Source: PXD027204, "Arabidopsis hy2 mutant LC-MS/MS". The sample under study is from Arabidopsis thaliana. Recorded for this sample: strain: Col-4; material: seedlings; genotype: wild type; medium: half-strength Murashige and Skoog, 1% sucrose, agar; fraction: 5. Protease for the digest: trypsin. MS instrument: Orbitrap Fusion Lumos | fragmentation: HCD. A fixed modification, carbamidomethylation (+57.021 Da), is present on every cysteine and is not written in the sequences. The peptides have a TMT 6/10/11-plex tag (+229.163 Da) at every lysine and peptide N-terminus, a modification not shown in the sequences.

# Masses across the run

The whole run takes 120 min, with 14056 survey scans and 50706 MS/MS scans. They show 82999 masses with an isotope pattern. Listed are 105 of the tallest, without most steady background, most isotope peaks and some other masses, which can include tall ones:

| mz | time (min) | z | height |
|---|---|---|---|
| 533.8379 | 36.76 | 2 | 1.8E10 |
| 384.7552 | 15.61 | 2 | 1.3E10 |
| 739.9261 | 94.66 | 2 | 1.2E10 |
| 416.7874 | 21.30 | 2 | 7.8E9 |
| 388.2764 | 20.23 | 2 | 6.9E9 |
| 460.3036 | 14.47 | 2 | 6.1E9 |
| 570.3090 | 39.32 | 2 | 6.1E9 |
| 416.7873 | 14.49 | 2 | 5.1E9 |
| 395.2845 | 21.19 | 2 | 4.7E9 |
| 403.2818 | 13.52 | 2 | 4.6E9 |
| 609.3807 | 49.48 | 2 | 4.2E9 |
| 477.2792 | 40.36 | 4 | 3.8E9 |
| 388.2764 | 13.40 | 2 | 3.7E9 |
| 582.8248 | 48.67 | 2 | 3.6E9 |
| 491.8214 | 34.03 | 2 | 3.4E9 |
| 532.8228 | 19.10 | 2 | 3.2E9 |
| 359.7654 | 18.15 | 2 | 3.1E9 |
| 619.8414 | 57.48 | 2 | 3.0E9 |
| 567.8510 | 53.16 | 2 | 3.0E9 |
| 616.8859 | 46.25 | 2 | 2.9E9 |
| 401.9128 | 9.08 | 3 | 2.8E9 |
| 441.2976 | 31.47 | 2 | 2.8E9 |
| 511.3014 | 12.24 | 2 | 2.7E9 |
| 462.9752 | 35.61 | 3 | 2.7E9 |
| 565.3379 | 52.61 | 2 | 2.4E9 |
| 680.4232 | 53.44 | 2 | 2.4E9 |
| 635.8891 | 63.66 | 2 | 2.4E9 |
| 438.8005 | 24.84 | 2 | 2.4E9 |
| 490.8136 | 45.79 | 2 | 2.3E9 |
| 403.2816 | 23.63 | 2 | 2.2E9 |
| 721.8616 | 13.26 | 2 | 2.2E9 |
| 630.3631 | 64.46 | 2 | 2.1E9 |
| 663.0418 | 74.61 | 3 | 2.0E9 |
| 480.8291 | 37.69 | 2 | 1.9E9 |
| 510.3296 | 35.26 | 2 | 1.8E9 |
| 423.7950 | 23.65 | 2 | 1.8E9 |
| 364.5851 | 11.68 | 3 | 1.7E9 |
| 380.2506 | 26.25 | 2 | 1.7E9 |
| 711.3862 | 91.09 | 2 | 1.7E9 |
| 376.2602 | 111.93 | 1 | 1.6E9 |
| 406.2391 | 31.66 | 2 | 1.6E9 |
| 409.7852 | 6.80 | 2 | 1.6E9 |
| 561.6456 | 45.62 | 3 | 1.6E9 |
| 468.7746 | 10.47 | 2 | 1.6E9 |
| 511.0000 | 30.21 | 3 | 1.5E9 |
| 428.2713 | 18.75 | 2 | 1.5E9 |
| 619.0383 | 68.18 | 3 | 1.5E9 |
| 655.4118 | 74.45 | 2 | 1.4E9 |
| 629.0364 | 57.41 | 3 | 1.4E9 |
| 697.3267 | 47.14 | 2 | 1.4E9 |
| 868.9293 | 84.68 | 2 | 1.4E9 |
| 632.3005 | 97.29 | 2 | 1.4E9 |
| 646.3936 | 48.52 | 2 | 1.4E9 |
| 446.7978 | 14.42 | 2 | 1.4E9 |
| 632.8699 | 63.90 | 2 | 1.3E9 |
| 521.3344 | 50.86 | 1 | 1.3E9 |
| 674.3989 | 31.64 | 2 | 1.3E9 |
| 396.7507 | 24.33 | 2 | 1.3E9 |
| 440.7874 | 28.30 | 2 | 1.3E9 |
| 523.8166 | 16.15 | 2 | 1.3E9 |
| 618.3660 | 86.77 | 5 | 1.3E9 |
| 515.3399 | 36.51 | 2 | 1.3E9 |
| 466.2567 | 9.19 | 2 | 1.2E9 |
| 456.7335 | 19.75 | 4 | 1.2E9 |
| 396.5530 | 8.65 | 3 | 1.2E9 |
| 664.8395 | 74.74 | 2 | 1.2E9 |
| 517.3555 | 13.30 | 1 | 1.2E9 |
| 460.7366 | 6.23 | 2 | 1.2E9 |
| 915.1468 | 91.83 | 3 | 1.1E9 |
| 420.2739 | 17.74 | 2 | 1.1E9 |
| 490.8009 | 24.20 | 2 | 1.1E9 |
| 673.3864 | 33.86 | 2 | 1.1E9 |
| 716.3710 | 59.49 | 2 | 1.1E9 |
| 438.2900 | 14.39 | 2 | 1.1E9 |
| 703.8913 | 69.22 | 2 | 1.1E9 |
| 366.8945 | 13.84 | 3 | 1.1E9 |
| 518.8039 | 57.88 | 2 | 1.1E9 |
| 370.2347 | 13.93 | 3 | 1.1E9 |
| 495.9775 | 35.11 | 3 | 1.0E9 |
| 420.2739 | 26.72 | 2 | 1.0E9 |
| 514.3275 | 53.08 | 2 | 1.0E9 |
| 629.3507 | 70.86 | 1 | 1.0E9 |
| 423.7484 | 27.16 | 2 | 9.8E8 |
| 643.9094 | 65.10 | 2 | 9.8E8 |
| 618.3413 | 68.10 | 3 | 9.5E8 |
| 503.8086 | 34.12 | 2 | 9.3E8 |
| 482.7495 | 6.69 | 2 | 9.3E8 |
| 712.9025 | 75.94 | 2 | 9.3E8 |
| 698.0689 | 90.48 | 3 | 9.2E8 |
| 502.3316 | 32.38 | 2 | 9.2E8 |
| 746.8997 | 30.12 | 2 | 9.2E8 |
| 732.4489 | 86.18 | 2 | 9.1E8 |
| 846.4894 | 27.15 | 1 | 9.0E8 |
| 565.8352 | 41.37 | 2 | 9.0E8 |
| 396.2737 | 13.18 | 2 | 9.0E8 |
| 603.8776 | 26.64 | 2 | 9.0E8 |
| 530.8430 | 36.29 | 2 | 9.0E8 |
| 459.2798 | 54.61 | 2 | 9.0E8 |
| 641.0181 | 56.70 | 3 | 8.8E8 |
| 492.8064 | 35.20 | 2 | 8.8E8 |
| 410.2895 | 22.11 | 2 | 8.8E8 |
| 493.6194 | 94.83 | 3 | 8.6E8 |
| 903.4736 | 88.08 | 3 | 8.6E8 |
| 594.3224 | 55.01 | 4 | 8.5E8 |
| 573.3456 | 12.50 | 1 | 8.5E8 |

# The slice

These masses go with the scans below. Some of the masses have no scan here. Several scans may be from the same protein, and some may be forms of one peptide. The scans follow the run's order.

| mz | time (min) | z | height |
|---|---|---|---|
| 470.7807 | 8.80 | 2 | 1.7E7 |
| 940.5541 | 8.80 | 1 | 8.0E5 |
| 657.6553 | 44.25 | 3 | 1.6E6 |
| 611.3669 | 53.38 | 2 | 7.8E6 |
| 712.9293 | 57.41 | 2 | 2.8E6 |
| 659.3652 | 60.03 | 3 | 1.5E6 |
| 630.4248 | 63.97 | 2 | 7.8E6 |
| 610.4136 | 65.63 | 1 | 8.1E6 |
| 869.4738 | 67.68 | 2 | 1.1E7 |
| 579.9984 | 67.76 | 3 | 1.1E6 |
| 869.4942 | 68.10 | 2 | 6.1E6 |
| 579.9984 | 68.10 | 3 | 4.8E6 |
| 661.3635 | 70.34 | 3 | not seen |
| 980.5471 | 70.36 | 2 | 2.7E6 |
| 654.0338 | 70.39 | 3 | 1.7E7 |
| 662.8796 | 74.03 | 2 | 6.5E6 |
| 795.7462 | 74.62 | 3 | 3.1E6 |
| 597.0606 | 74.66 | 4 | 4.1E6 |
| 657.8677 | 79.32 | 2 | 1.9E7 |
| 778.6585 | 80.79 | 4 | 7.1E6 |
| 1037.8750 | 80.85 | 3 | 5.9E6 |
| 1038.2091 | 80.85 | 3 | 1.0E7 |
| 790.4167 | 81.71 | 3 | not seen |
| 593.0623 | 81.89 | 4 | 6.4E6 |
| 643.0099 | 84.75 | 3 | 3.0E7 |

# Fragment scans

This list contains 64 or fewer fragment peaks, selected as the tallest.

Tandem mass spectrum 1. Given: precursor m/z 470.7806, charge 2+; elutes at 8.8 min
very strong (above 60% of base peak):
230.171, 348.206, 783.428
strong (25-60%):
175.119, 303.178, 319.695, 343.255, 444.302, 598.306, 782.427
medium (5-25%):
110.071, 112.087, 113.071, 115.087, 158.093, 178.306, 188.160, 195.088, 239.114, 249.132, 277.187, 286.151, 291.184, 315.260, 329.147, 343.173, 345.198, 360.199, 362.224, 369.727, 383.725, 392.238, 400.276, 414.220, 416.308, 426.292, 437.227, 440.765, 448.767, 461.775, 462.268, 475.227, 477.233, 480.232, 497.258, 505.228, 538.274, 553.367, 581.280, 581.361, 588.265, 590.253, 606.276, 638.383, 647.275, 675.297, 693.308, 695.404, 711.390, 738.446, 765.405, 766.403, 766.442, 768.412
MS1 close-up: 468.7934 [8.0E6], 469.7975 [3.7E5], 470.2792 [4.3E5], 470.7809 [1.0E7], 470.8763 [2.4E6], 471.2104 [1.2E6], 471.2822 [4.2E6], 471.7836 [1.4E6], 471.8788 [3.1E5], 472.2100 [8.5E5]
Candidate: LTHGGAR (prob. 99%)
Protein: Dolichyl-diphosphooligosaccharide--protein glycosyltransferase subunit 1B (OST1B, Q9ZUA0)
Matched peaks: b5²⁺ at 348.206, whole tag at 230.171, y1 at 175.119, y6 at 598.306, y3 at 303.178, b2 at 444.302, b4²⁺ at 319.695, b1 at 343.255, y5 at 497.258, a1 at 315.260, b5 at 695.404, y4 at 360.199, a6 at 738.446, p-NH3²⁺ at 462.268, b6²⁺ at 383.725, b3 at 581.361, y1-NH3 at 158.093, p-H2O²⁺ at 461.775, immonium H at 110.071, y4-NH3 at 343.173, y5²⁺ at 249.132, b4 at 638.383, y3-NH3 at 286.151, internal TH at 239.114, y5-NH3 at 480.232, a3 at 553.367, b6 at 766.442, immonium R-NH3 at 112.087, y6-NH3 at 581.280, internal HG at 195.088, a2 at 416.308, b2-H2O at 426.292

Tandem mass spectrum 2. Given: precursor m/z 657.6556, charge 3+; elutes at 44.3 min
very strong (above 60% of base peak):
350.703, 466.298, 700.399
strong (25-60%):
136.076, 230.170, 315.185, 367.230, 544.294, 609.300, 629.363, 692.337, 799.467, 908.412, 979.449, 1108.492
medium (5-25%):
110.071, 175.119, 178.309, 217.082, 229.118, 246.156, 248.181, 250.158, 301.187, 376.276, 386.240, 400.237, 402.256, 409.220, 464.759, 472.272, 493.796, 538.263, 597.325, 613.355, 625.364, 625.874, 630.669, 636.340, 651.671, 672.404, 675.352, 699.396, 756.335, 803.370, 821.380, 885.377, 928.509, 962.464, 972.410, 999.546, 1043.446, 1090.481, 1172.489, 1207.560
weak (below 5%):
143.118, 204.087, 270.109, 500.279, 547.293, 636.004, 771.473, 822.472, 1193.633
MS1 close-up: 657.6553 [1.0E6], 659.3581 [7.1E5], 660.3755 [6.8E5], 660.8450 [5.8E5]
Candidate: HVYAVEASEM(+15.99)AEYAR (prob. 99%)
Protein: Probable histone-arginine methyltransferase 1.4 (PRMT14, A3KPF2) (or a close relative)
Matched peaks: b4 at 700.399, b4²⁺ at 350.703, b2 at 466.298, y8-CH4SO at 908.412, b3 at 629.363, b1 at 367.230, b3²⁺ at 315.185, y9-CH4SO at 979.449, y5 at 609.300, whole tag at 230.170, immonium Y at 136.076, y10-CH4SO at 1108.492, b5 at 799.467, y6-CH4SO at 692.337, y7-CH4SO at 821.380, y3 at 409.220, b6²⁺ at 464.759, b6 at 928.509, y1 at 175.119, y8 at 972.410, y6 at 756.335, y4 at 538.263, y9 at 1043.446, b5²⁺ at 400.237, y10 at 1172.489, y7 at 885.377, a4 at 672.404, immonium H at 110.071, y2 at 246.156, b7 at 999.546, internal VE at 229.118, internal SE at 217.082, y11-CH4SO at 1207.560, a5 at 771.473, b7²⁺ at 500.279

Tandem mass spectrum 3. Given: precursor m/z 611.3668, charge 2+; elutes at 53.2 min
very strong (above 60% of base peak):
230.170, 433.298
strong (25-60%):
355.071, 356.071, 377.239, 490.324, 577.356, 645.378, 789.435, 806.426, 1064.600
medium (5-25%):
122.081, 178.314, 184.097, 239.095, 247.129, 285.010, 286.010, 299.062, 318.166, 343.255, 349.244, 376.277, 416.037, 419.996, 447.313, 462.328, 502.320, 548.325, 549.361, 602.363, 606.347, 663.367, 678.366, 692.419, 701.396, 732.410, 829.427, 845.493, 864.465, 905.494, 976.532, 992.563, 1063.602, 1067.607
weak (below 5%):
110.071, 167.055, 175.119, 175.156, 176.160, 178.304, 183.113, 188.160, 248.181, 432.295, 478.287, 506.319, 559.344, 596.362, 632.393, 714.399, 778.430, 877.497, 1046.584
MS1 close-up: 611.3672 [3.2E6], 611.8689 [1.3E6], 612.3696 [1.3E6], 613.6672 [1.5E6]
Candidate: FLSPN(+0.98)GK (prob. 99%)
Protein: Probable histone-arginine methyltransferase 1.4 (PRMT14, A3KPF2)
Matched peaks: y2 at 433.298, whole tag at 230.170, y4 at 645.378, b5 at 789.435, b1 at 377.239, b3 at 577.356, b2 at 490.324, y3 at 548.325, y5 at 732.410, y6 at 845.493, y1 at 376.277, a1 at 349.244, a2 at 462.328, a3 at 549.361, b6-NH3 at 829.427, p-H2O²⁺ at 602.363, b3-H2O at 559.344, y5-H2O at 714.399

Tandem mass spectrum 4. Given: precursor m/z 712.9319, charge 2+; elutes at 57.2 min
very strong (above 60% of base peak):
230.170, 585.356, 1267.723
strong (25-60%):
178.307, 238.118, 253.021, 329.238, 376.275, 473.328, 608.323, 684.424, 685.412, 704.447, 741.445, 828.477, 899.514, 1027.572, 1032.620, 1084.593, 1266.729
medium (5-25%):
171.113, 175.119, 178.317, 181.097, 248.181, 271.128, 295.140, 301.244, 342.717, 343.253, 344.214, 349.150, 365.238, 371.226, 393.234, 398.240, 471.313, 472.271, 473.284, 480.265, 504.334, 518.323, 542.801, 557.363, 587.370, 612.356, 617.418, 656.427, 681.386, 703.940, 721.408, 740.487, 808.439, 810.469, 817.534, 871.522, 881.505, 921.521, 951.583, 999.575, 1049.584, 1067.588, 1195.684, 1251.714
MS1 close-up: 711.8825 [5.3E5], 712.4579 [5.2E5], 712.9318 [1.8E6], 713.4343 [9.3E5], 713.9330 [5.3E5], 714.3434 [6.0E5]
Candidate: YSQLSLQK (prob. 99%)
Protein: Beta-amylase 8 (BAM8, Q9FH80)
Matched peaks: whole tag at 230.170, y1 at 376.275, y4 at 704.447, b3 at 608.323, y7 at 1032.620, b1 at 393.234, y2 at 504.334, b7 at 1049.584, y3 at 617.418, y5 at 817.534, b4 at 721.408, b5 at 808.439, a1 at 365.238, b2 at 480.265, b6 at 921.521, y4-NH3²⁺ at 344.214

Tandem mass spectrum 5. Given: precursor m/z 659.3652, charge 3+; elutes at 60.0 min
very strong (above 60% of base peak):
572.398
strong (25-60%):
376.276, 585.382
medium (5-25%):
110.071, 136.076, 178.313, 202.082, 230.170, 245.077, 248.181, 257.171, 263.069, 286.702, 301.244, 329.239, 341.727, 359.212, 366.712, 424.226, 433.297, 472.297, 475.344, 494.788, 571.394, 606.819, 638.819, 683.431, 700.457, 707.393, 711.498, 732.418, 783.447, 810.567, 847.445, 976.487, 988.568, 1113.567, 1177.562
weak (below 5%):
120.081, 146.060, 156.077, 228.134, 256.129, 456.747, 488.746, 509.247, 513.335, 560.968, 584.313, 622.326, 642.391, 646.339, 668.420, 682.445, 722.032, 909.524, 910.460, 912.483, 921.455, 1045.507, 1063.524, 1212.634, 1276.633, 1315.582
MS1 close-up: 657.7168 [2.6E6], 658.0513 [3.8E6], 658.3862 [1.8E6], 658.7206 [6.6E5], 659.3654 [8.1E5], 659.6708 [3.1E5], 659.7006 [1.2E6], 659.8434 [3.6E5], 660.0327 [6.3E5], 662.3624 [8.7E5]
Candidate: EILM(+15.99)DESNVQPVK (prob. 99%)
Protein: Serine/threonine-protein phosphatase PP2A-4 catalytic subunit (PP2A4, P48578) (or a close relative)
Matched peaks: y3 at 572.398, y1 at 376.276, b3 at 585.382, b4 at 732.418, whole tag at 230.170, y4-NH3 at 683.431, b5 at 847.445, b8 at 1177.562, b6 at 976.487, y2 at 475.344, b2 at 472.297, y4 at 700.457, y3²⁺ at 286.702, internal DE at 245.077, b5-CH4SO at 783.447, b8-CH4SO at 1113.567, internal M(+15.99)D at 263.069, b1 at 359.212, internal SN at 202.082, b6-CH4SO at 912.483, y4-H2O at 682.445, b7 at 1063.524, b9 at 1276.633, internal VQ at 228.134, b7-H2O at 1045.507, b4-CH4SO at 668.420, b9-CH4SO at 1212.634

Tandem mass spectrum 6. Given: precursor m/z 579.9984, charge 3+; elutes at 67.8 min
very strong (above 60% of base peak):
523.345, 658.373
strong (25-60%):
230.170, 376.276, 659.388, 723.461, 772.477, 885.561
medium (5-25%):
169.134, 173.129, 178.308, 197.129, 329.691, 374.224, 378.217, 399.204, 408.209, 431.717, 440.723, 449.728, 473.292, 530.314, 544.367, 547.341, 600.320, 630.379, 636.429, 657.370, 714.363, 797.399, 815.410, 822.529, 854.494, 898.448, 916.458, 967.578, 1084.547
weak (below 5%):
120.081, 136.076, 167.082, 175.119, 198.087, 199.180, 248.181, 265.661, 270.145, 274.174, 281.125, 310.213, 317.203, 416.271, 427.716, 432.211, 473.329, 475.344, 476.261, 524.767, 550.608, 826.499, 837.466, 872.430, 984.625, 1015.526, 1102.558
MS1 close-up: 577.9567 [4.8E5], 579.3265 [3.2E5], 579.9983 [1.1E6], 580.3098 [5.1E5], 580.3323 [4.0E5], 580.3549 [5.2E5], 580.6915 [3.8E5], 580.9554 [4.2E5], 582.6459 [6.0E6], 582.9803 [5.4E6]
Candidate: SGPENTTVSIFK (prob. 99%)
Protein: Shikimate O-hydroxycinnamoyltransferase (HST, Q9FI78)
Matched peaks: y2 at 523.345, y1 at 376.276, y4 at 723.461, whole tag at 230.170, b4 at 600.320, b5 at 714.363, b7-H2O at 898.448, y3 at 636.429, y5 at 822.529, b9-H2O at 1084.547, b7 at 916.458, b6 at 815.410, b2 at 374.224, b6-H2O at 797.399, b8 at 1015.526, immonium F at 120.081, b9 at 1102.558, b1 at 317.203

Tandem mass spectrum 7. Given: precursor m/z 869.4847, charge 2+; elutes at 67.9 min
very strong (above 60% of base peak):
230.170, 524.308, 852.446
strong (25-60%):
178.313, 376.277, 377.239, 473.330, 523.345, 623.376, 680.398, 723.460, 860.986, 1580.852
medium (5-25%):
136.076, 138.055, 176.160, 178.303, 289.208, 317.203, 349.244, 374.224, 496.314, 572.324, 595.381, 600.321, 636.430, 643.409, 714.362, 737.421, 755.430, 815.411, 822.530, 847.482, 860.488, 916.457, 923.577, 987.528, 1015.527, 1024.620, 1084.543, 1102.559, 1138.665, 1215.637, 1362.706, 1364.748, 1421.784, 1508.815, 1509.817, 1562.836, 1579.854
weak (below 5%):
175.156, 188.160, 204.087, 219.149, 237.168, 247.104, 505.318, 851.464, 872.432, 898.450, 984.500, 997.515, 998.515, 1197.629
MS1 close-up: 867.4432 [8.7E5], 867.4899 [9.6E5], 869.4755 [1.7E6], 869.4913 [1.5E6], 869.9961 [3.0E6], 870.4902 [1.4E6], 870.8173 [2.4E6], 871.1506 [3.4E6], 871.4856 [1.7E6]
The same neutral mass as scan 6, at another charge and at about the same time. The peaks in common include that scan's b7, b8, b9, y1, y2, y3, y4 and y5.
Candidate: SGPENTTVSIFK (prob. 90%)
Protein: Shikimate O-hydroxycinnamoyltransferase (HST, Q9FI78)
Matched peaks: whole tag at 230.170, y1 at 376.277, p-NH3²⁺ at 860.986, y2 at 523.345, y4 at 723.460, p-H2O²⁺ at 860.488, b8 at 1015.527, b1 at 317.203, b9 at 1102.559, b7 at 916.457, b5 at 714.362, b2 at 374.224, y5 at 822.530, b4 at 600.321, y7 at 1024.620, b6 at 815.411, y6 at 923.577, y8 at 1138.665, b10 at 1215.637, a4 at 572.324, y3 at 636.430, y11 at 1421.784, b11 at 1362.706, a1 at 289.208, b9-H2O at 1084.543, a8 at 987.528, b10-H2O at 1197.629, b8-H2O isotope at 998.515, b8-H2O at 997.515, b7-H2O at 898.450

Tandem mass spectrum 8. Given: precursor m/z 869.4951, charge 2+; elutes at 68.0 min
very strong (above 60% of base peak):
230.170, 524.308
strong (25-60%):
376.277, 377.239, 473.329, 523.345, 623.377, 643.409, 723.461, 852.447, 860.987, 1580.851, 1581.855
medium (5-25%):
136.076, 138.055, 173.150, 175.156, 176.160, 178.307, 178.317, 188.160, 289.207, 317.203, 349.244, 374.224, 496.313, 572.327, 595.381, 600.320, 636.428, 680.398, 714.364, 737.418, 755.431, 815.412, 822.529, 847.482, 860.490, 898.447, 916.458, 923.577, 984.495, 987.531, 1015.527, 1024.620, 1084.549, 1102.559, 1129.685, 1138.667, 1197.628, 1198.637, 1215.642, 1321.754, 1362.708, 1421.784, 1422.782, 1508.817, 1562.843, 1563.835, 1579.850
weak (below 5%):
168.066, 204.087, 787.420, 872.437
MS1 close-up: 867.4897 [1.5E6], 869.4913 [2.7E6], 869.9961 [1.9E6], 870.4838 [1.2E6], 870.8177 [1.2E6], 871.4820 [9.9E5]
The same neutral mass as scan 6, at another charge and at about the same time. Recurring here: scan 6's b7, b8, b9, y1, y2, y3, y4 and y5.
Candidate: SGPENTTVSIFK (prob. 99%)
Protein: Shikimate O-hydroxycinnamoyltransferase (HST, Q9FI78)
Matched peaks: whole tag at 230.170, y1 at 376.277, y2 at 523.345, y4 at 723.461, p-NH3²⁺ at 860.987, b9 at 1102.559, b1 at 317.203, b8 at 1015.527, b5 at 714.364, b7 at 916.458, b2 at 374.224, b4 at 600.320, y6 at 923.577, b6 at 815.412, y5 at 822.529, y7 at 1024.620, b10 at 1215.642, p-H2O²⁺ at 860.490, b9-H2O at 1084.549, y3 at 636.428, y8 at 1138.667, a1 at 289.207, b10-H2O isotope at 1198.637, b10-H2O at 1197.628, b11 at 1362.708, y11 isotope at 1422.782, b7-H2O at 898.447, a8 at 987.531, a4 at 572.327, y11 at 1421.784, a6 at 787.420

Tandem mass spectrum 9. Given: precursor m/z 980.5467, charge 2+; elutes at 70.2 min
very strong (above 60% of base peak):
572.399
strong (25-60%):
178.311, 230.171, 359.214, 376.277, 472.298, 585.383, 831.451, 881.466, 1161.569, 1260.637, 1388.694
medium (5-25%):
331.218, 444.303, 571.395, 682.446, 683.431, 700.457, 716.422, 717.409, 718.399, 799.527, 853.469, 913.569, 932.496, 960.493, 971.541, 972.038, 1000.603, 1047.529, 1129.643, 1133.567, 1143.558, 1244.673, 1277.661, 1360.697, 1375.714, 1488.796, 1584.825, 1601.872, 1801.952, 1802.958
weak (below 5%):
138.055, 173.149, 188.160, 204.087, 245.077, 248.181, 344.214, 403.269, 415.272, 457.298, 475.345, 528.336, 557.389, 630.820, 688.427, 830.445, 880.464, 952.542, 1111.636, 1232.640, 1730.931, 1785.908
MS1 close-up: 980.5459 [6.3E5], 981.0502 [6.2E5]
Compared with scan 5, this peptide measures about 15.99 Da lighter. Shared peaks include that scan's b1, b2, b3, y1, y2, y3 and y4. Shifted by that mass: scan 5's b4 to 716.422, b5 to 831.451, b6 to 960.493, b7 to 1047.529, b8 to 1161.569.
Candidate: EILMDESNVQPVK (prob. 99%)
Protein: Serine/threonine-protein phosphatase PP2A-4 catalytic subunit (PP2A4, P48578) (or a close relative)
Matched peaks: y3 at 572.399, b5 at 831.451, b1 at 359.214, y1 at 376.277, b3 at 585.383, b2 at 472.298, whole tag at 230.171, b8 at 1161.569, b10 at 1388.694, b9 at 1260.637, p-NH3²⁺ at 972.038, b4 at 716.422, b6 at 960.493, y4-NH3 at 683.431, y4 at 700.457, y10 at 1375.714, y8 at 1129.643, y9 at 1244.673, y11 at 1488.796, y7 at 1000.603, a2 at 444.303, b7 at 1047.529, p-H2O²⁺ at 971.541, y6 at 913.569, y5 at 799.527, a1 at 331.218, y4-H2O at 682.446, b12 at 1584.825, y12 at 1601.872, b8-H2O at 1143.558, a10 at 1360.697, a8 at 1133.567, a6 at 932.496, a3 at 557.389, y2 at 475.345, a9 at 1232.640, y8-H2O at 1111.636, a4 at 688.427, internal DE at 245.077

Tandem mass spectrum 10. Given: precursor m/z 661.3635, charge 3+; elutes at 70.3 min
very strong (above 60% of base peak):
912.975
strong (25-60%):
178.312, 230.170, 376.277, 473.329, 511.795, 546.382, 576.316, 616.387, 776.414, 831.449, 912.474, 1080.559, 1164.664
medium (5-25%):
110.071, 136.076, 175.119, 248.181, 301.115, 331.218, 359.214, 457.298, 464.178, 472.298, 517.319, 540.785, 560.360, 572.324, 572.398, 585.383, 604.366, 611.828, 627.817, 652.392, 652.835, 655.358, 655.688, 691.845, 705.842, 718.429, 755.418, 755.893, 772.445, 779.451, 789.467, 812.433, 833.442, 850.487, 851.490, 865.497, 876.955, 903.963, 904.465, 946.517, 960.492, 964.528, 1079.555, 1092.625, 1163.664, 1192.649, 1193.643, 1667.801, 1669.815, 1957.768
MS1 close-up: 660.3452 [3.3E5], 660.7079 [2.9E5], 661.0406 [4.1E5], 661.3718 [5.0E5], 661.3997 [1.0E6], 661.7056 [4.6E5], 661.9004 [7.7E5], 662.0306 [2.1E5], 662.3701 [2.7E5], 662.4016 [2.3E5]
Candidate: unknown

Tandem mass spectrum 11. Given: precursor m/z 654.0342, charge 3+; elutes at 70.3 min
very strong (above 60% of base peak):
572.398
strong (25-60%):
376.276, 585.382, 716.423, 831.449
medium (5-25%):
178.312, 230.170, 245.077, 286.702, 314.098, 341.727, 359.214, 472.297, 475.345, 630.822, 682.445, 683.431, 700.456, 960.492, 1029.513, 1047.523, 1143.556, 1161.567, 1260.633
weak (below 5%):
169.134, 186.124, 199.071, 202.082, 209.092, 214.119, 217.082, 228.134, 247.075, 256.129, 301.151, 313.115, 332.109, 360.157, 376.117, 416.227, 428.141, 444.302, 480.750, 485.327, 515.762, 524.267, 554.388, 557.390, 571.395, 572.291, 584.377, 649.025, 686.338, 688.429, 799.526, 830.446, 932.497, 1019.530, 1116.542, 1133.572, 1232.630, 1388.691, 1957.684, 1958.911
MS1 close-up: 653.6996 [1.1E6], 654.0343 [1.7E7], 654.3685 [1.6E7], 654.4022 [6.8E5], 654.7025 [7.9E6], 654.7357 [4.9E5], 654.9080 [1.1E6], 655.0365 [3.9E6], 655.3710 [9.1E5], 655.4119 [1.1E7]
The same neutral mass as scan 9, in a different charge state and at about the same time. Recurring here: scan 9's b8, b9, b10, y1, y2, y3, y4 and y5.
Candidate: EILMDESNVQPVK (prob. 99%)
Protein: Serine/threonine-protein phosphatase PP2A-4 catalytic subunit (PP2A4, P48578) (or a close relative)
Matched peaks: y3 at 572.398, b5 at 831.449, b3 at 585.382, y1 at 376.276, b4 at 716.423, b8 at 1161.567, b6 at 960.492, y4-NH3 at 683.431, y2 at 475.345, b7-H2O at 1029.513, b2 at 472.297, y4 at 700.456, b7 at 1047.523, y3²⁺ at 286.702, internal DE at 245.077, b1 at 359.214, whole tag at 230.170, b9 at 1260.633, b8-H2O at 1143.556, y4-H2O at 682.445, internal DES-H2O at 314.098, a8 at 1133.572, internal SN at 202.082, internal MD at 247.075, internal NV-CO at 186.124, a6 at 932.497, internal MDE at 376.117, internal VQ at 228.134, y5 at 799.526, a2 at 444.302, internal ES-H2O at 199.071, b10 at 1388.691, internal ES at 217.082, a4 at 688.429, a7 at 1019.530, y3-H2O at 554.388, internal SNV at 301.151, internal NV at 214.119, internal LMD at 360.157, a3 at 557.390, internal DES at 332.109

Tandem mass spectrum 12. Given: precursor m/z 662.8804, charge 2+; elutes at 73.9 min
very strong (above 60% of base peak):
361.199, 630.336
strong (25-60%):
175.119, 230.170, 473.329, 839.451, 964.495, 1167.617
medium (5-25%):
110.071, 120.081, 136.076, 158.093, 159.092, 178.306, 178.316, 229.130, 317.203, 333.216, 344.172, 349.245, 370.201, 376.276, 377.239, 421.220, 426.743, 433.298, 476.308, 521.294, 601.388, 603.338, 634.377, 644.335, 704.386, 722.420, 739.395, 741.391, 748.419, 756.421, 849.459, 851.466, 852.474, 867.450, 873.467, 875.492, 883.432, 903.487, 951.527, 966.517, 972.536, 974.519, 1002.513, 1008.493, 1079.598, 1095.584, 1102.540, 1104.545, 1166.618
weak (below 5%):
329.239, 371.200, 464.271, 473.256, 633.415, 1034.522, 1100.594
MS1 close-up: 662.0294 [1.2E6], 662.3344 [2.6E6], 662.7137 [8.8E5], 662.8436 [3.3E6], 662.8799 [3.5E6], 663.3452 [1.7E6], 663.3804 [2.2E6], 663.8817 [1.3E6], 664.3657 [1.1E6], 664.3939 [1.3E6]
Candidate: MLETYVIAR (prob. 99%)
Protein: Probable histone-arginine methyltransferase 1.4 (PRMT14, A3KPF2)
Matched peaks: whole tag at 230.170, y1 at 175.119, a5 at 839.451, b6 at 966.517, immonium Y at 136.076, b5 at 867.450, b4 at 704.386, y6 at 722.420, b7 at 1079.598, y1-NH3 at 158.093, b3 at 603.338, a1 at 333.216, y2-NH3 at 229.130, y7 at 851.466

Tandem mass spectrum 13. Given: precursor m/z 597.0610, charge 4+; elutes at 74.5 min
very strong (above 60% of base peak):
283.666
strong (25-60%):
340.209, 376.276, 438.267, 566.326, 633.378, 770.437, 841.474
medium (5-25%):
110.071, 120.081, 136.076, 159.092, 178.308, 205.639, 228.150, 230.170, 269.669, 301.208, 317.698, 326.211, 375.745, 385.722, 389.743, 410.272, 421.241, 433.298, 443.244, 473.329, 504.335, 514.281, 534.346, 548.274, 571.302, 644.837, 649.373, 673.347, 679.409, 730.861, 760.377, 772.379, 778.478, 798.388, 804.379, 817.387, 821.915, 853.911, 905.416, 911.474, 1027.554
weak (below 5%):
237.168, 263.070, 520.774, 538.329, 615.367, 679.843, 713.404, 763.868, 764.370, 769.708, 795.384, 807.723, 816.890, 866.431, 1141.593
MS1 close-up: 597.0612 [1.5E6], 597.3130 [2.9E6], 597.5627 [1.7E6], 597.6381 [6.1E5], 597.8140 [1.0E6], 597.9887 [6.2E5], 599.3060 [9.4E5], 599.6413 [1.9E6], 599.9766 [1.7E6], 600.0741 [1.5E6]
Candidate: AHQLVM(+15.99)DGFNWAHEQK (prob. 99%)
Protein: Serine/threonine-protein phosphatase PP2A-4 catalytic subunit (PP2A4, P48578)
Matched peaks: b3²⁺ at 283.666, b2 at 438.267, y4 at 770.437, b4²⁺ at 340.209, b3 at 566.326, y3 at 633.378, y1 at 376.276, y5 at 841.474, y2 at 504.335, y9²⁺ at 673.347, y11-CH4SO²⁺ at 772.379, whole tag at 230.170, b4 at 679.409, y4²⁺ at 385.722, y10²⁺ at 730.861, y11²⁺ at 804.379, immonium H at 110.071, immonium W at 159.092, y12-CH4SO²⁺ at 821.915, y7²⁺ at 571.302, b5²⁺ at 389.743, b5 at 778.478, a2 at 410.272, b1 at 301.208, y6 at 1027.554, immonium F at 120.081, y12²⁺ at 853.911, y8²⁺ at 644.837, y5²⁺ at 421.241, y6²⁺ at 514.281, b7²⁺ at 520.774, b10²⁺ at 679.843, b11-NH3²⁺ at 764.370, y3-H2O at 615.367, internal M(+15.99)D at 263.070, a3 at 538.329, y7 at 1141.593

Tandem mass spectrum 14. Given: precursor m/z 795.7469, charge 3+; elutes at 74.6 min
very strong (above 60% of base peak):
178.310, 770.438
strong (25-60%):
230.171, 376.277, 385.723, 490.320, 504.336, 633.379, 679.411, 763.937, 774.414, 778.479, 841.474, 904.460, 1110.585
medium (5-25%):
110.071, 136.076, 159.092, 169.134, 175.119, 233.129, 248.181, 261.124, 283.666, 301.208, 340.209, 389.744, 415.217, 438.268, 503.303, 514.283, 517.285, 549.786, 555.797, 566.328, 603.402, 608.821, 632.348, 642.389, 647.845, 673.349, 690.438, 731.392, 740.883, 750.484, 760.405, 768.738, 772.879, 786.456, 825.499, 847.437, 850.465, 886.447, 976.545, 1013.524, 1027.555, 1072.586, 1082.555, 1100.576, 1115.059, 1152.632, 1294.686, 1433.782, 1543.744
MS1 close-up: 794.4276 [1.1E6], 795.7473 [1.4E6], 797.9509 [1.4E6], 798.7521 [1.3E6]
The same neutral mass as scan 13, at another charge and at about the same time. Recurring here: that scan's y2, y3, y4, y4²⁺, y5, y6, y6²⁺ and y9²⁺.
Candidate: AHQLVM(+15.99)DGFNWAHEQK (prob. 85%); else AHQLVMDGYNWAHEQK (prob. 15%)
The evidence is split between these peptides.
Protein: Serine/threonine-protein phosphatase PP2A-4 catalytic subunit (PP2A4, P48578)
Matched peaks for the first candidate: y4 at 770.438, y3 at 633.379, whole tag at 230.171, y1 at 376.277, y2 at 504.336, y4²⁺ at 385.723, p-CH4SO³⁺ at 774.414, b5 at 778.479, y5 at 841.474, b4 at 679.411, b3 at 566.328, immonium H at 110.071, b2 at 438.268, b4²⁺ at 340.209, a5 at 750.484, b1 at 301.208, b7-CH4SO at 976.545, y9²⁺ at 673.349, b10-CH4SO at 1294.686, b3²⁺ at 283.666, y6 at 1027.555, immonium W at 159.092, y11-CH4SO at 1543.744, b5²⁺ at 389.744, y6²⁺ at 514.283, b11²⁺ at 772.879
Looks chimeric with: ATTEQSGPVGGDNVDSNVLPYCSINK [z=4] - y2 at 490.320, b3 at 503.303, y3 at 603.402, b4 at 632.348, y4 at 690.438, b5 at 760.405, b6 at 847.437, y5 at 850.465, b7 at 904.460, b9 at 1100.576, y7 at 1110.585

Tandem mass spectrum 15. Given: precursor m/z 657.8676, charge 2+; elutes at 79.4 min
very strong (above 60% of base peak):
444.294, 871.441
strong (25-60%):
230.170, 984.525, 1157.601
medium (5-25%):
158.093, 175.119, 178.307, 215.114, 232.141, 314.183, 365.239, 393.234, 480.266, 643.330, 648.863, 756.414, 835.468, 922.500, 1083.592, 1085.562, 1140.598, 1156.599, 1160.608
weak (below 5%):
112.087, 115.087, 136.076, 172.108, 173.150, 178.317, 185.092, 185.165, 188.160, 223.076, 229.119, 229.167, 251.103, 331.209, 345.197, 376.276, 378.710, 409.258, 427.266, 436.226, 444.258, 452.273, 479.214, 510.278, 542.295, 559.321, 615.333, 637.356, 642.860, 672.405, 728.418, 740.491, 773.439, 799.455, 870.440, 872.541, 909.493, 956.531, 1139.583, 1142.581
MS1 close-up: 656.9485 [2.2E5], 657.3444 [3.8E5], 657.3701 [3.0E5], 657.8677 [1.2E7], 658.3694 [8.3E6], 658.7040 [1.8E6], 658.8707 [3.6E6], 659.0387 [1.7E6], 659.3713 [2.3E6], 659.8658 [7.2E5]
Candidate: YSYLDIVGR (prob. 99%)
Protein: Dolichyl-diphosphooligosaccharide--protein glycosyltransferase subunit 1B (OST1B, Q9ZUA0)
Matched peaks: b5 at 871.441, y4 at 444.294, whole tag at 230.170, b6 at 984.525, y8 at 922.500, y1 at 175.119, b3 at 643.330, b1 at 393.234, b4 at 756.414, y2-NH3 at 215.114, a1 at 365.239, b2 at 480.266, b7 at 1083.592, y7 at 835.468, y1-NH3 at 158.093, y3-NH3 at 314.183, y2 at 232.141, p-H2O²⁺ at 648.863, y5 at 559.321, y6 at 672.405, y3 at 331.209, immonium Y at 136.076, internal SYLD at 479.214, immonium R-NH3 at 112.087, internal LD at 229.119, a3 at 615.333, y5-NH3 at 542.295, internal SY at 251.103, a2 at 452.273, a6 at 956.531, a4 at 728.418, y4-NH3 at 427.266

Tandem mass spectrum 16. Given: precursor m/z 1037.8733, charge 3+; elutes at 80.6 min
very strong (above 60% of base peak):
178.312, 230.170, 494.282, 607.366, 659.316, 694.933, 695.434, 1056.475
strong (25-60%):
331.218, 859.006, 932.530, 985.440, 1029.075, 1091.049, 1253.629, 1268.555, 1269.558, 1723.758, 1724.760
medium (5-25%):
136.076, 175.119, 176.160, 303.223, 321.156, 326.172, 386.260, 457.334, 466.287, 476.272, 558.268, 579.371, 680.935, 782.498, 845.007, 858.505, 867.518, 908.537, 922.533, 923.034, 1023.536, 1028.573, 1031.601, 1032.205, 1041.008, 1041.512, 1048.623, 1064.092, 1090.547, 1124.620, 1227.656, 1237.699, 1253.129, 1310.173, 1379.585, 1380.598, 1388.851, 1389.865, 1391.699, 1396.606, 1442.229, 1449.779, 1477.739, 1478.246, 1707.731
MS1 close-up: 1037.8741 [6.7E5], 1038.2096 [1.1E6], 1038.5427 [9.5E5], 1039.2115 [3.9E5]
Candidate: TYLPLDVKPTEQPDAPNDTGYYR (prob. 99%)
Protein: Dolichyl-diphosphooligosaccharide--protein glycosyltransferase subunit 1B (OST1B, Q9ZUA0)
Matched peaks: y5 at 659.316, b3 at 607.366, y9 at 1056.475, whole tag at 230.170, b2 at 494.282, b8²⁺ isotope at 695.434, b8²⁺ at 694.933, b6 at 932.530, b14²⁺ isotope at 1029.075, y17²⁺ isotope at 1091.049, y11 isotope at 1269.558, y15 isotope at 1724.760, y11 at 1268.555, b1 at 331.218, y8 at 985.440, y15 at 1723.758, b11²⁺ isotope at 859.006, b14²⁺ at 1028.573, b11²⁺ at 858.505, b12²⁺ isotope at 923.034, a3 at 579.371, y1 at 175.119, internal PLDVK at 782.498, p-NH3³⁺ at 1032.205, y17²⁺ at 1090.547, b12²⁺ at 922.533, y20²⁺ at 1253.129, y16²⁺ isotope at 1041.512, internal VK at 457.334, a1 at 303.223, b7 at 1031.601, y4 at 558.268, b15²⁺ at 1064.092, y2-NH3 at 321.156, a2 at 466.287, y12 at 1396.606, b8 isotope at 1389.865, y12-NH3 isotope at 1380.598, y16²⁺ at 1041.008, internal PLD at 326.172, b8 at 1388.851, y12-NH3 at 1379.585, immonium Y at 136.076, b2-H2O at 476.272

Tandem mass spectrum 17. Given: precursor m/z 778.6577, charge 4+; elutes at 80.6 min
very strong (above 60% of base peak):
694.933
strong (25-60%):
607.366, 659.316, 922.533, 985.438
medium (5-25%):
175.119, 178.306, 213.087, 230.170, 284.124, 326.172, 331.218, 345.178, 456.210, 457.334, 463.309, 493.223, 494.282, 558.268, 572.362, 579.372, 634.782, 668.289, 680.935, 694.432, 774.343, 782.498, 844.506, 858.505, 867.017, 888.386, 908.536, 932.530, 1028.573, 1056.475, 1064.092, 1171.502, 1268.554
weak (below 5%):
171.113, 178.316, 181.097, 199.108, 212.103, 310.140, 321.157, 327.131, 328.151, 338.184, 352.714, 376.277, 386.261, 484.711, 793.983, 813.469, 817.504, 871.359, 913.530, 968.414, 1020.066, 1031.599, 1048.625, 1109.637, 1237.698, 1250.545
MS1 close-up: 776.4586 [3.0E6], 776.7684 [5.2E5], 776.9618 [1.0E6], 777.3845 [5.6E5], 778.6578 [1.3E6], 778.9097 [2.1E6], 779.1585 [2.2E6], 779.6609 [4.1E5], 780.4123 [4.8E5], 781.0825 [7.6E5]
The same neutral mass as scan 16, in a different charge state and at about the same time. Recurring here: scan 16's b14²⁺, b15²⁺, y1, y4, y5, y8, y9 and y11.
Candidate: TYLPLDVKPTEQPDAPNDTGYYR (prob. 99%)
Protein: Dolichyl-diphosphooligosaccharide--protein glycosyltransferase subunit 1B (OST1B, Q9ZUA0)
Matched peaks: b8²⁺ at 694.933, y8 at 985.438, b3 at 607.366, b12²⁺ at 922.533, y5 at 659.316, b11²⁺ at 858.505, y11 at 1268.554, whole tag at 230.170, y7 at 888.386, y8²⁺ at 493.223, b6 at 932.530, y9 at 1056.475, b14²⁺ at 1028.573, b2 at 494.282, internal PD at 213.087, internal PTEQ at 456.210, y6 at 774.343, y4 at 558.268, internal PDA at 284.124, internal PLDVK at 782.498, internal DVK at 572.362, b15²⁺ at 1064.092, y10 at 1171.502, a3 at 579.372, internal PLD at 326.172, internal PTEQPD at 668.289, b1 at 331.218, internal VK at 457.334, y11²⁺ at 634.782, y1 at 175.119, b10²⁺ at 793.983, internal PT at 199.108, y8-NH3 at 968.414, internal PTE-H2O at 310.140, internal PN at 212.103, internal PND at 327.131, b14-NH3²⁺ at 1020.066, y7-NH3 at 871.359, b7 at 1031.599, internal PTE at 328.151, internal PT-H2O at 181.097, y8-NH3²⁺ at 484.711, b12-H2O²⁺ at 913.530, b5 at 817.504, y2 at 338.184, y11-H2O at 1250.545, y2-NH3 at 321.157, internal PT-CO at 171.113

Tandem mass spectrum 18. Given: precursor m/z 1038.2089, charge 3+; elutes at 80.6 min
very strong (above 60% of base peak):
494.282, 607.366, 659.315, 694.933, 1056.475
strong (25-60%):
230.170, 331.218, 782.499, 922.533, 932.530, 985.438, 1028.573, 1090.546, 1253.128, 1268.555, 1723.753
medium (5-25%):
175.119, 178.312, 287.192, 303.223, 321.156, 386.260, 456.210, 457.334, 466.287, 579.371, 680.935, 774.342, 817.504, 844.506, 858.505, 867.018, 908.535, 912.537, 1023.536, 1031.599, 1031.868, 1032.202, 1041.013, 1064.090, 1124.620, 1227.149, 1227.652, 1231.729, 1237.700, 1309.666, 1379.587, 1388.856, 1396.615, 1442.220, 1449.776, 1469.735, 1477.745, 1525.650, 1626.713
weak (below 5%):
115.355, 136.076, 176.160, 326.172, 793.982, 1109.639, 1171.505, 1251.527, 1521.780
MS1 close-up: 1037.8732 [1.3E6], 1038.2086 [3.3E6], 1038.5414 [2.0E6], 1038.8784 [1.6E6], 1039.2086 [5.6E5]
Candidate: TYLPLDVKPTEQPDAPNDTGYYR as its M+1 isotope (prob. 99%)
Protein: Dolichyl-diphosphooligosaccharide--protein glycosyltransferase subunit 1B (OST1B, Q9ZUA0)
Matched peaks: y9 at 1056.475, y5 at 659.315, b3 at 607.366, b8²⁺ at 694.933, b2 at 494.282, b6 at 932.530, whole tag at 230.170, y11 at 1268.555, b14²⁺ at 1028.573, y17²⁺ at 1090.546, y20²⁺ at 1253.128, y15 at 1723.753, b1 at 331.218, y8 at 985.438, b12²⁺ at 922.533, internal PLDVK at 782.499, b11²⁺ at 858.505, a3 at 579.371, p-NH3³⁺ at 1032.202, y16²⁺ at 1041.013, b15²⁺ at 1064.090, b7 at 1031.599, y1 at 175.119, a2 at 466.287, y12-NH3 at 1379.587, b18²⁺ isotope at 1227.652, y12 at 1396.615, internal VK at 457.334, a1 at 303.223, y2-NH3 at 321.156, y21²⁺ at 1309.666, p-H2O³⁺ at 1031.868, b8 at 1388.856, y13 at 1525.650, b18²⁺ at 1227.149, b5 at 817.504, internal PTEQ at 456.210, y6 at 774.342, y14 at 1626.713, internal PLD at 326.172, y10 at 1171.505, b10²⁺ at 793.982, immonium Y at 136.076, y11-NH3 at 1251.527

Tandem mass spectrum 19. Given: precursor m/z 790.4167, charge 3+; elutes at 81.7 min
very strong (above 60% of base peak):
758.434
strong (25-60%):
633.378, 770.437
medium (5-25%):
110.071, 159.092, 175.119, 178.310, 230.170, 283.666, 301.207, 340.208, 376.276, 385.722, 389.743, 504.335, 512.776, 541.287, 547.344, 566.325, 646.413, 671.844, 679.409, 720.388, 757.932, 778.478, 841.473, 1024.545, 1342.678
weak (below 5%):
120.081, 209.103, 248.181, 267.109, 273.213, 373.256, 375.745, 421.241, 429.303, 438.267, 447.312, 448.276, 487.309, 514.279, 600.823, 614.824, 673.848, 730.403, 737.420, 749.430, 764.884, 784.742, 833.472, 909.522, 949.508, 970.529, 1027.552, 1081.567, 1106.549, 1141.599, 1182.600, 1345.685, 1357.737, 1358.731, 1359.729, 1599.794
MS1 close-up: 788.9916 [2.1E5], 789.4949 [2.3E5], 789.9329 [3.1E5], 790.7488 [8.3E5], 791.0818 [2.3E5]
Against scan 13, this peptide measures about 15.99 Da lighter. Recurring here: scan 13's y3, y4, y4²⁺, y5, y5²⁺, y6, y6²⁺ and y7. Moved by the same mass, divided by the ion's charge: scan 13's b7²⁺ to 512.776, b10²⁺ to 671.844.
Candidate: AHQLVMDGFNWAHEQK (prob. 99%)
Protein: Serine/threonine-protein phosphatase PP2A-4 catalytic subunit (PP2A4, P48578)
Matched peaks: y4 at 770.437, y3 at 633.378, whole tag at 230.170, y1 at 376.276, y2 at 504.335, y4²⁺ at 385.722, b5 at 778.478, y5 at 841.473, b7 at 1024.545, b4 at 679.409, b10²⁺ at 671.844, b4²⁺ at 340.208, immonium H at 110.071, b3 at 566.325, b1 at 301.207, immonium W at 159.092, b8²⁺ at 541.287, b10 at 1342.678, b7²⁺ at 512.776, b5²⁺ at 389.743, b3²⁺ at 283.666, y6 at 1027.552, p-NH3³⁺ at 784.742, b2 at 438.267, b8 at 1081.567, b6 at 909.522, immonium F at 120.081, y5²⁺ at 421.241, y7 at 1141.599, b12 at 1599.794, y2-NH3 at 487.309, b11²⁺ at 764.884, a1 at 273.213, y9 at 1345.685, y6²⁺ at 514.279, internal AH at 209.103, internal HE at 267.109, b9²⁺ at 614.824

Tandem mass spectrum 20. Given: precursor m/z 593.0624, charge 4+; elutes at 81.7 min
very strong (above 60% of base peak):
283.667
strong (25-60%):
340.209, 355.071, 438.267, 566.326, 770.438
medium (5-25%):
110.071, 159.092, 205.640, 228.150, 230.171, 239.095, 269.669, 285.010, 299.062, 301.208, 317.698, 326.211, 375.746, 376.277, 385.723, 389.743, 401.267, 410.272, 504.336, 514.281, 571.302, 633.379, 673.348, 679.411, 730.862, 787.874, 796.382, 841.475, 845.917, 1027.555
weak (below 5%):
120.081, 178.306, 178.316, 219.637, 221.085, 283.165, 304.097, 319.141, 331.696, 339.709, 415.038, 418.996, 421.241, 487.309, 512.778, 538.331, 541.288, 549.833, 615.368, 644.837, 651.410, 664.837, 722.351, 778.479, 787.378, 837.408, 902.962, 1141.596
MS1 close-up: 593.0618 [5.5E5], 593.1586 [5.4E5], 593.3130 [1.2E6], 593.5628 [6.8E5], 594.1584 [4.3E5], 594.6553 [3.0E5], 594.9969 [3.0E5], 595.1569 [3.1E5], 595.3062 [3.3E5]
Same neutral mass as scan 19, in a different charge state and at about the same time. Shared peaks include that scan's y3, y4, y4²⁺, y5, y5²⁺, y6, y6²⁺ and y7.
Candidate: AHQLVMDGFNWAHEQK (prob. 99%)
Protein: Serine/threonine-protein phosphatase PP2A-4 catalytic subunit (PP2A4, P48578)
Matched peaks: b3²⁺ at 283.667, b2 at 438.267, b4²⁺ at 340.209, y4 at 770.438, b3 at 566.326, y3 at 633.379, y5 at 841.475, y11²⁺ at 796.382, y1 at 376.277, y2 at 504.336, y10²⁺ at 730.862, y9²⁺ at 673.348, y4²⁺ at 385.723, b4 at 679.411, b5²⁺ at 389.743, y12²⁺ at 845.917, whole tag at 230.171, y7²⁺ at 571.302, b1 at 301.208, y6 at 1027.555, immonium H at 110.071, y6²⁺ at 514.281, immonium W at 159.092, a2 at 410.272, y11-NH3²⁺ at 787.874, y7 at 1141.596, b5 at 778.479, y5²⁺ at 421.241, b2²⁺ at 219.637, immonium F at 120.081, y3-H2O at 615.368, b4-NH3²⁺ at 331.696, b7²⁺ at 512.778, y8²⁺ at 644.837, y10-NH3²⁺ at 722.351, y2-NH3 at 487.309, internal MDG at 304.097, y11-H2O²⁺ at 787.378, internal GFN at 319.141, b8²⁺ at 541.288, y9-NH3²⁺ at 664.837, a3 at 538.331, y12-NH3²⁺ at 837.408

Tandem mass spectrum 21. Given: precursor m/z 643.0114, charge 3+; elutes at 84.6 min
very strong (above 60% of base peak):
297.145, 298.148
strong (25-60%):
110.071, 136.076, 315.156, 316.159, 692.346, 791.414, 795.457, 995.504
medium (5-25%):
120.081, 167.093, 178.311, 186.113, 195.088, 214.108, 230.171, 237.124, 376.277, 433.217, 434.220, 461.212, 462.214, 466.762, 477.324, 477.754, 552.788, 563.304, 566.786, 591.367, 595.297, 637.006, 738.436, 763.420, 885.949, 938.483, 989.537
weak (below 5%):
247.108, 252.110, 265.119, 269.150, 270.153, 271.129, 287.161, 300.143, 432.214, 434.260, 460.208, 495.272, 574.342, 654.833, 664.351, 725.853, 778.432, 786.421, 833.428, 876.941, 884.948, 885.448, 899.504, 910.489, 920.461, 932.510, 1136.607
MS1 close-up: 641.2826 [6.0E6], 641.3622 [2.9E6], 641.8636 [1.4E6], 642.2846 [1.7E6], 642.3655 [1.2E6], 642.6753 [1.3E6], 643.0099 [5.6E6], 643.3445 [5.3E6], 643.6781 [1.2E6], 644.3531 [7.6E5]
Candidate: GFEEVFGHGFNTK (prob. 99%)
Protein: Metal-dependent protein hydrolase (MJC20.7, F4K000)
Matched peaks: y5 at 795.457, b7 at 995.504, immonium H at 110.071, b4 at 692.346, b5 at 791.414, y3 at 591.367, y4 at 738.436, b9²⁺ at 595.297, b6 at 938.483, y6²⁺ at 466.762, y1 at 376.277, y2 at 477.324, p-H2O³⁺ at 637.006, immonium F at 120.081, b8²⁺ at 566.786, whole tag at 230.171, a5 at 763.420, b3 at 563.304, y7 at 989.537, y6 at 932.510, a4 at 664.351, b11²⁺ at 725.853, a6 at 910.489, y7²⁺ at 495.272, internal GHG at 252.110, y5-NH3 at 778.432, y8 at 1136.607, y3-NH3 at 574.342, b2 at 434.260

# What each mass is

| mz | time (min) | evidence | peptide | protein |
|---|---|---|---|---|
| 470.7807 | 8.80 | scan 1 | LTHGGAR | OST1B |
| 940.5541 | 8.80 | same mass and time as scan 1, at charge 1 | LTHGGAR | OST1B |
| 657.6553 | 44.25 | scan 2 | HVYAVEASEM(+15.99)AEYAR | PRMT14 (or a close relative) |
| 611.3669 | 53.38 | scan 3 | FLSPN(+0.98)GK | PRMT14 |
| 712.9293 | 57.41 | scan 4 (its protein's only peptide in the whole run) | YSQLSLQK | BAM8 (rests on one peptide) |
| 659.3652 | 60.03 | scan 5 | EILM(+15.99)DESNVQPVK | PP2A4 (or a close relative) |
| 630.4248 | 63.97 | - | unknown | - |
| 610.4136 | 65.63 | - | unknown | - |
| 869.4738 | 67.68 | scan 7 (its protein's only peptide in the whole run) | SGPENTTVSIFK | HST (rests on one peptide) |
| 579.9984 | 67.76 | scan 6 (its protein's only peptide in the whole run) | SGPENTTVSIFK | HST (rests on one peptide) |
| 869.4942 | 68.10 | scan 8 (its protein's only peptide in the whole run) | SGPENTTVSIFK | HST (rests on one peptide) |
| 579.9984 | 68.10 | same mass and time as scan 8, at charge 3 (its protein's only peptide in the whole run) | SGPENTTVSIFK | HST (rests on one peptide) |
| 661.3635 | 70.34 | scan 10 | unknown | - |
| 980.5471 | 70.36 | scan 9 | EILMDESNVQPVK | PP2A4 (or a close relative) |
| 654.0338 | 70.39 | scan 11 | EILMDESNVQPVK | PP2A4 (or a close relative) |
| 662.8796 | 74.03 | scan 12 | MLETYVIAR | PRMT14 |
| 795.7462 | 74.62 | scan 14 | AHQLVM(+15.99)DGFNWAHEQK | PP2A4 |
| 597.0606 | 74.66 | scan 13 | AHQLVM(+15.99)DGFNWAHEQK | PP2A4 |
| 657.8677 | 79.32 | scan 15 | YSYLDIVGR | OST1B |
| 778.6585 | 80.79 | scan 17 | TYLPLDVKPTEQPDAPNDTGYYR | OST1B |
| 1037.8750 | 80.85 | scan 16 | TYLPLDVKPTEQPDAPNDTGYYR | OST1B |
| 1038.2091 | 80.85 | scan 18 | TYLPLDVKPTEQPDAPNDTGYYR as its M+1 isotope | OST1B |
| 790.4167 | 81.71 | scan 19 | AHQLVMDGFNWAHEQK | PP2A4 |
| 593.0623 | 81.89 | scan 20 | AHQLVMDGFNWAHEQK | PP2A4 |
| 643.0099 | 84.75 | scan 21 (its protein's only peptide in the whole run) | GFEEVFGHGFNTK | MJC20.7 (rests on one peptide) |

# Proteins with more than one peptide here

- Scans 1, 15, 16, 17 and 18: 3 peptides of Dolichyl-diphosphooligosaccharide--protein glycosyltransferase subunit 1B (OST1B, Q9ZUA0). These scans cover residues 90-112, 248-254 and 396-404 of its 464 residues.
- Scans 2, 3 and 12: 3 peptides of Probable histone-arginine methyltransferase 1.4 (PRMT14, A3KPF2). These scans cover residues 211-225, 271-279 and 282-288 of its 528 residues. 1 of the peptides could also come from a close relative.
- Scans 5, 9, 11, 13, 14, 19 and 20: 2 peptides of Serine/threonine-protein phosphatase PP2A-4 catalytic subunit (PP2A4, P48578). These scans cover residues 41-53 and 244-259 of its 313 residues. 1 of the peptides could also come from a close relative.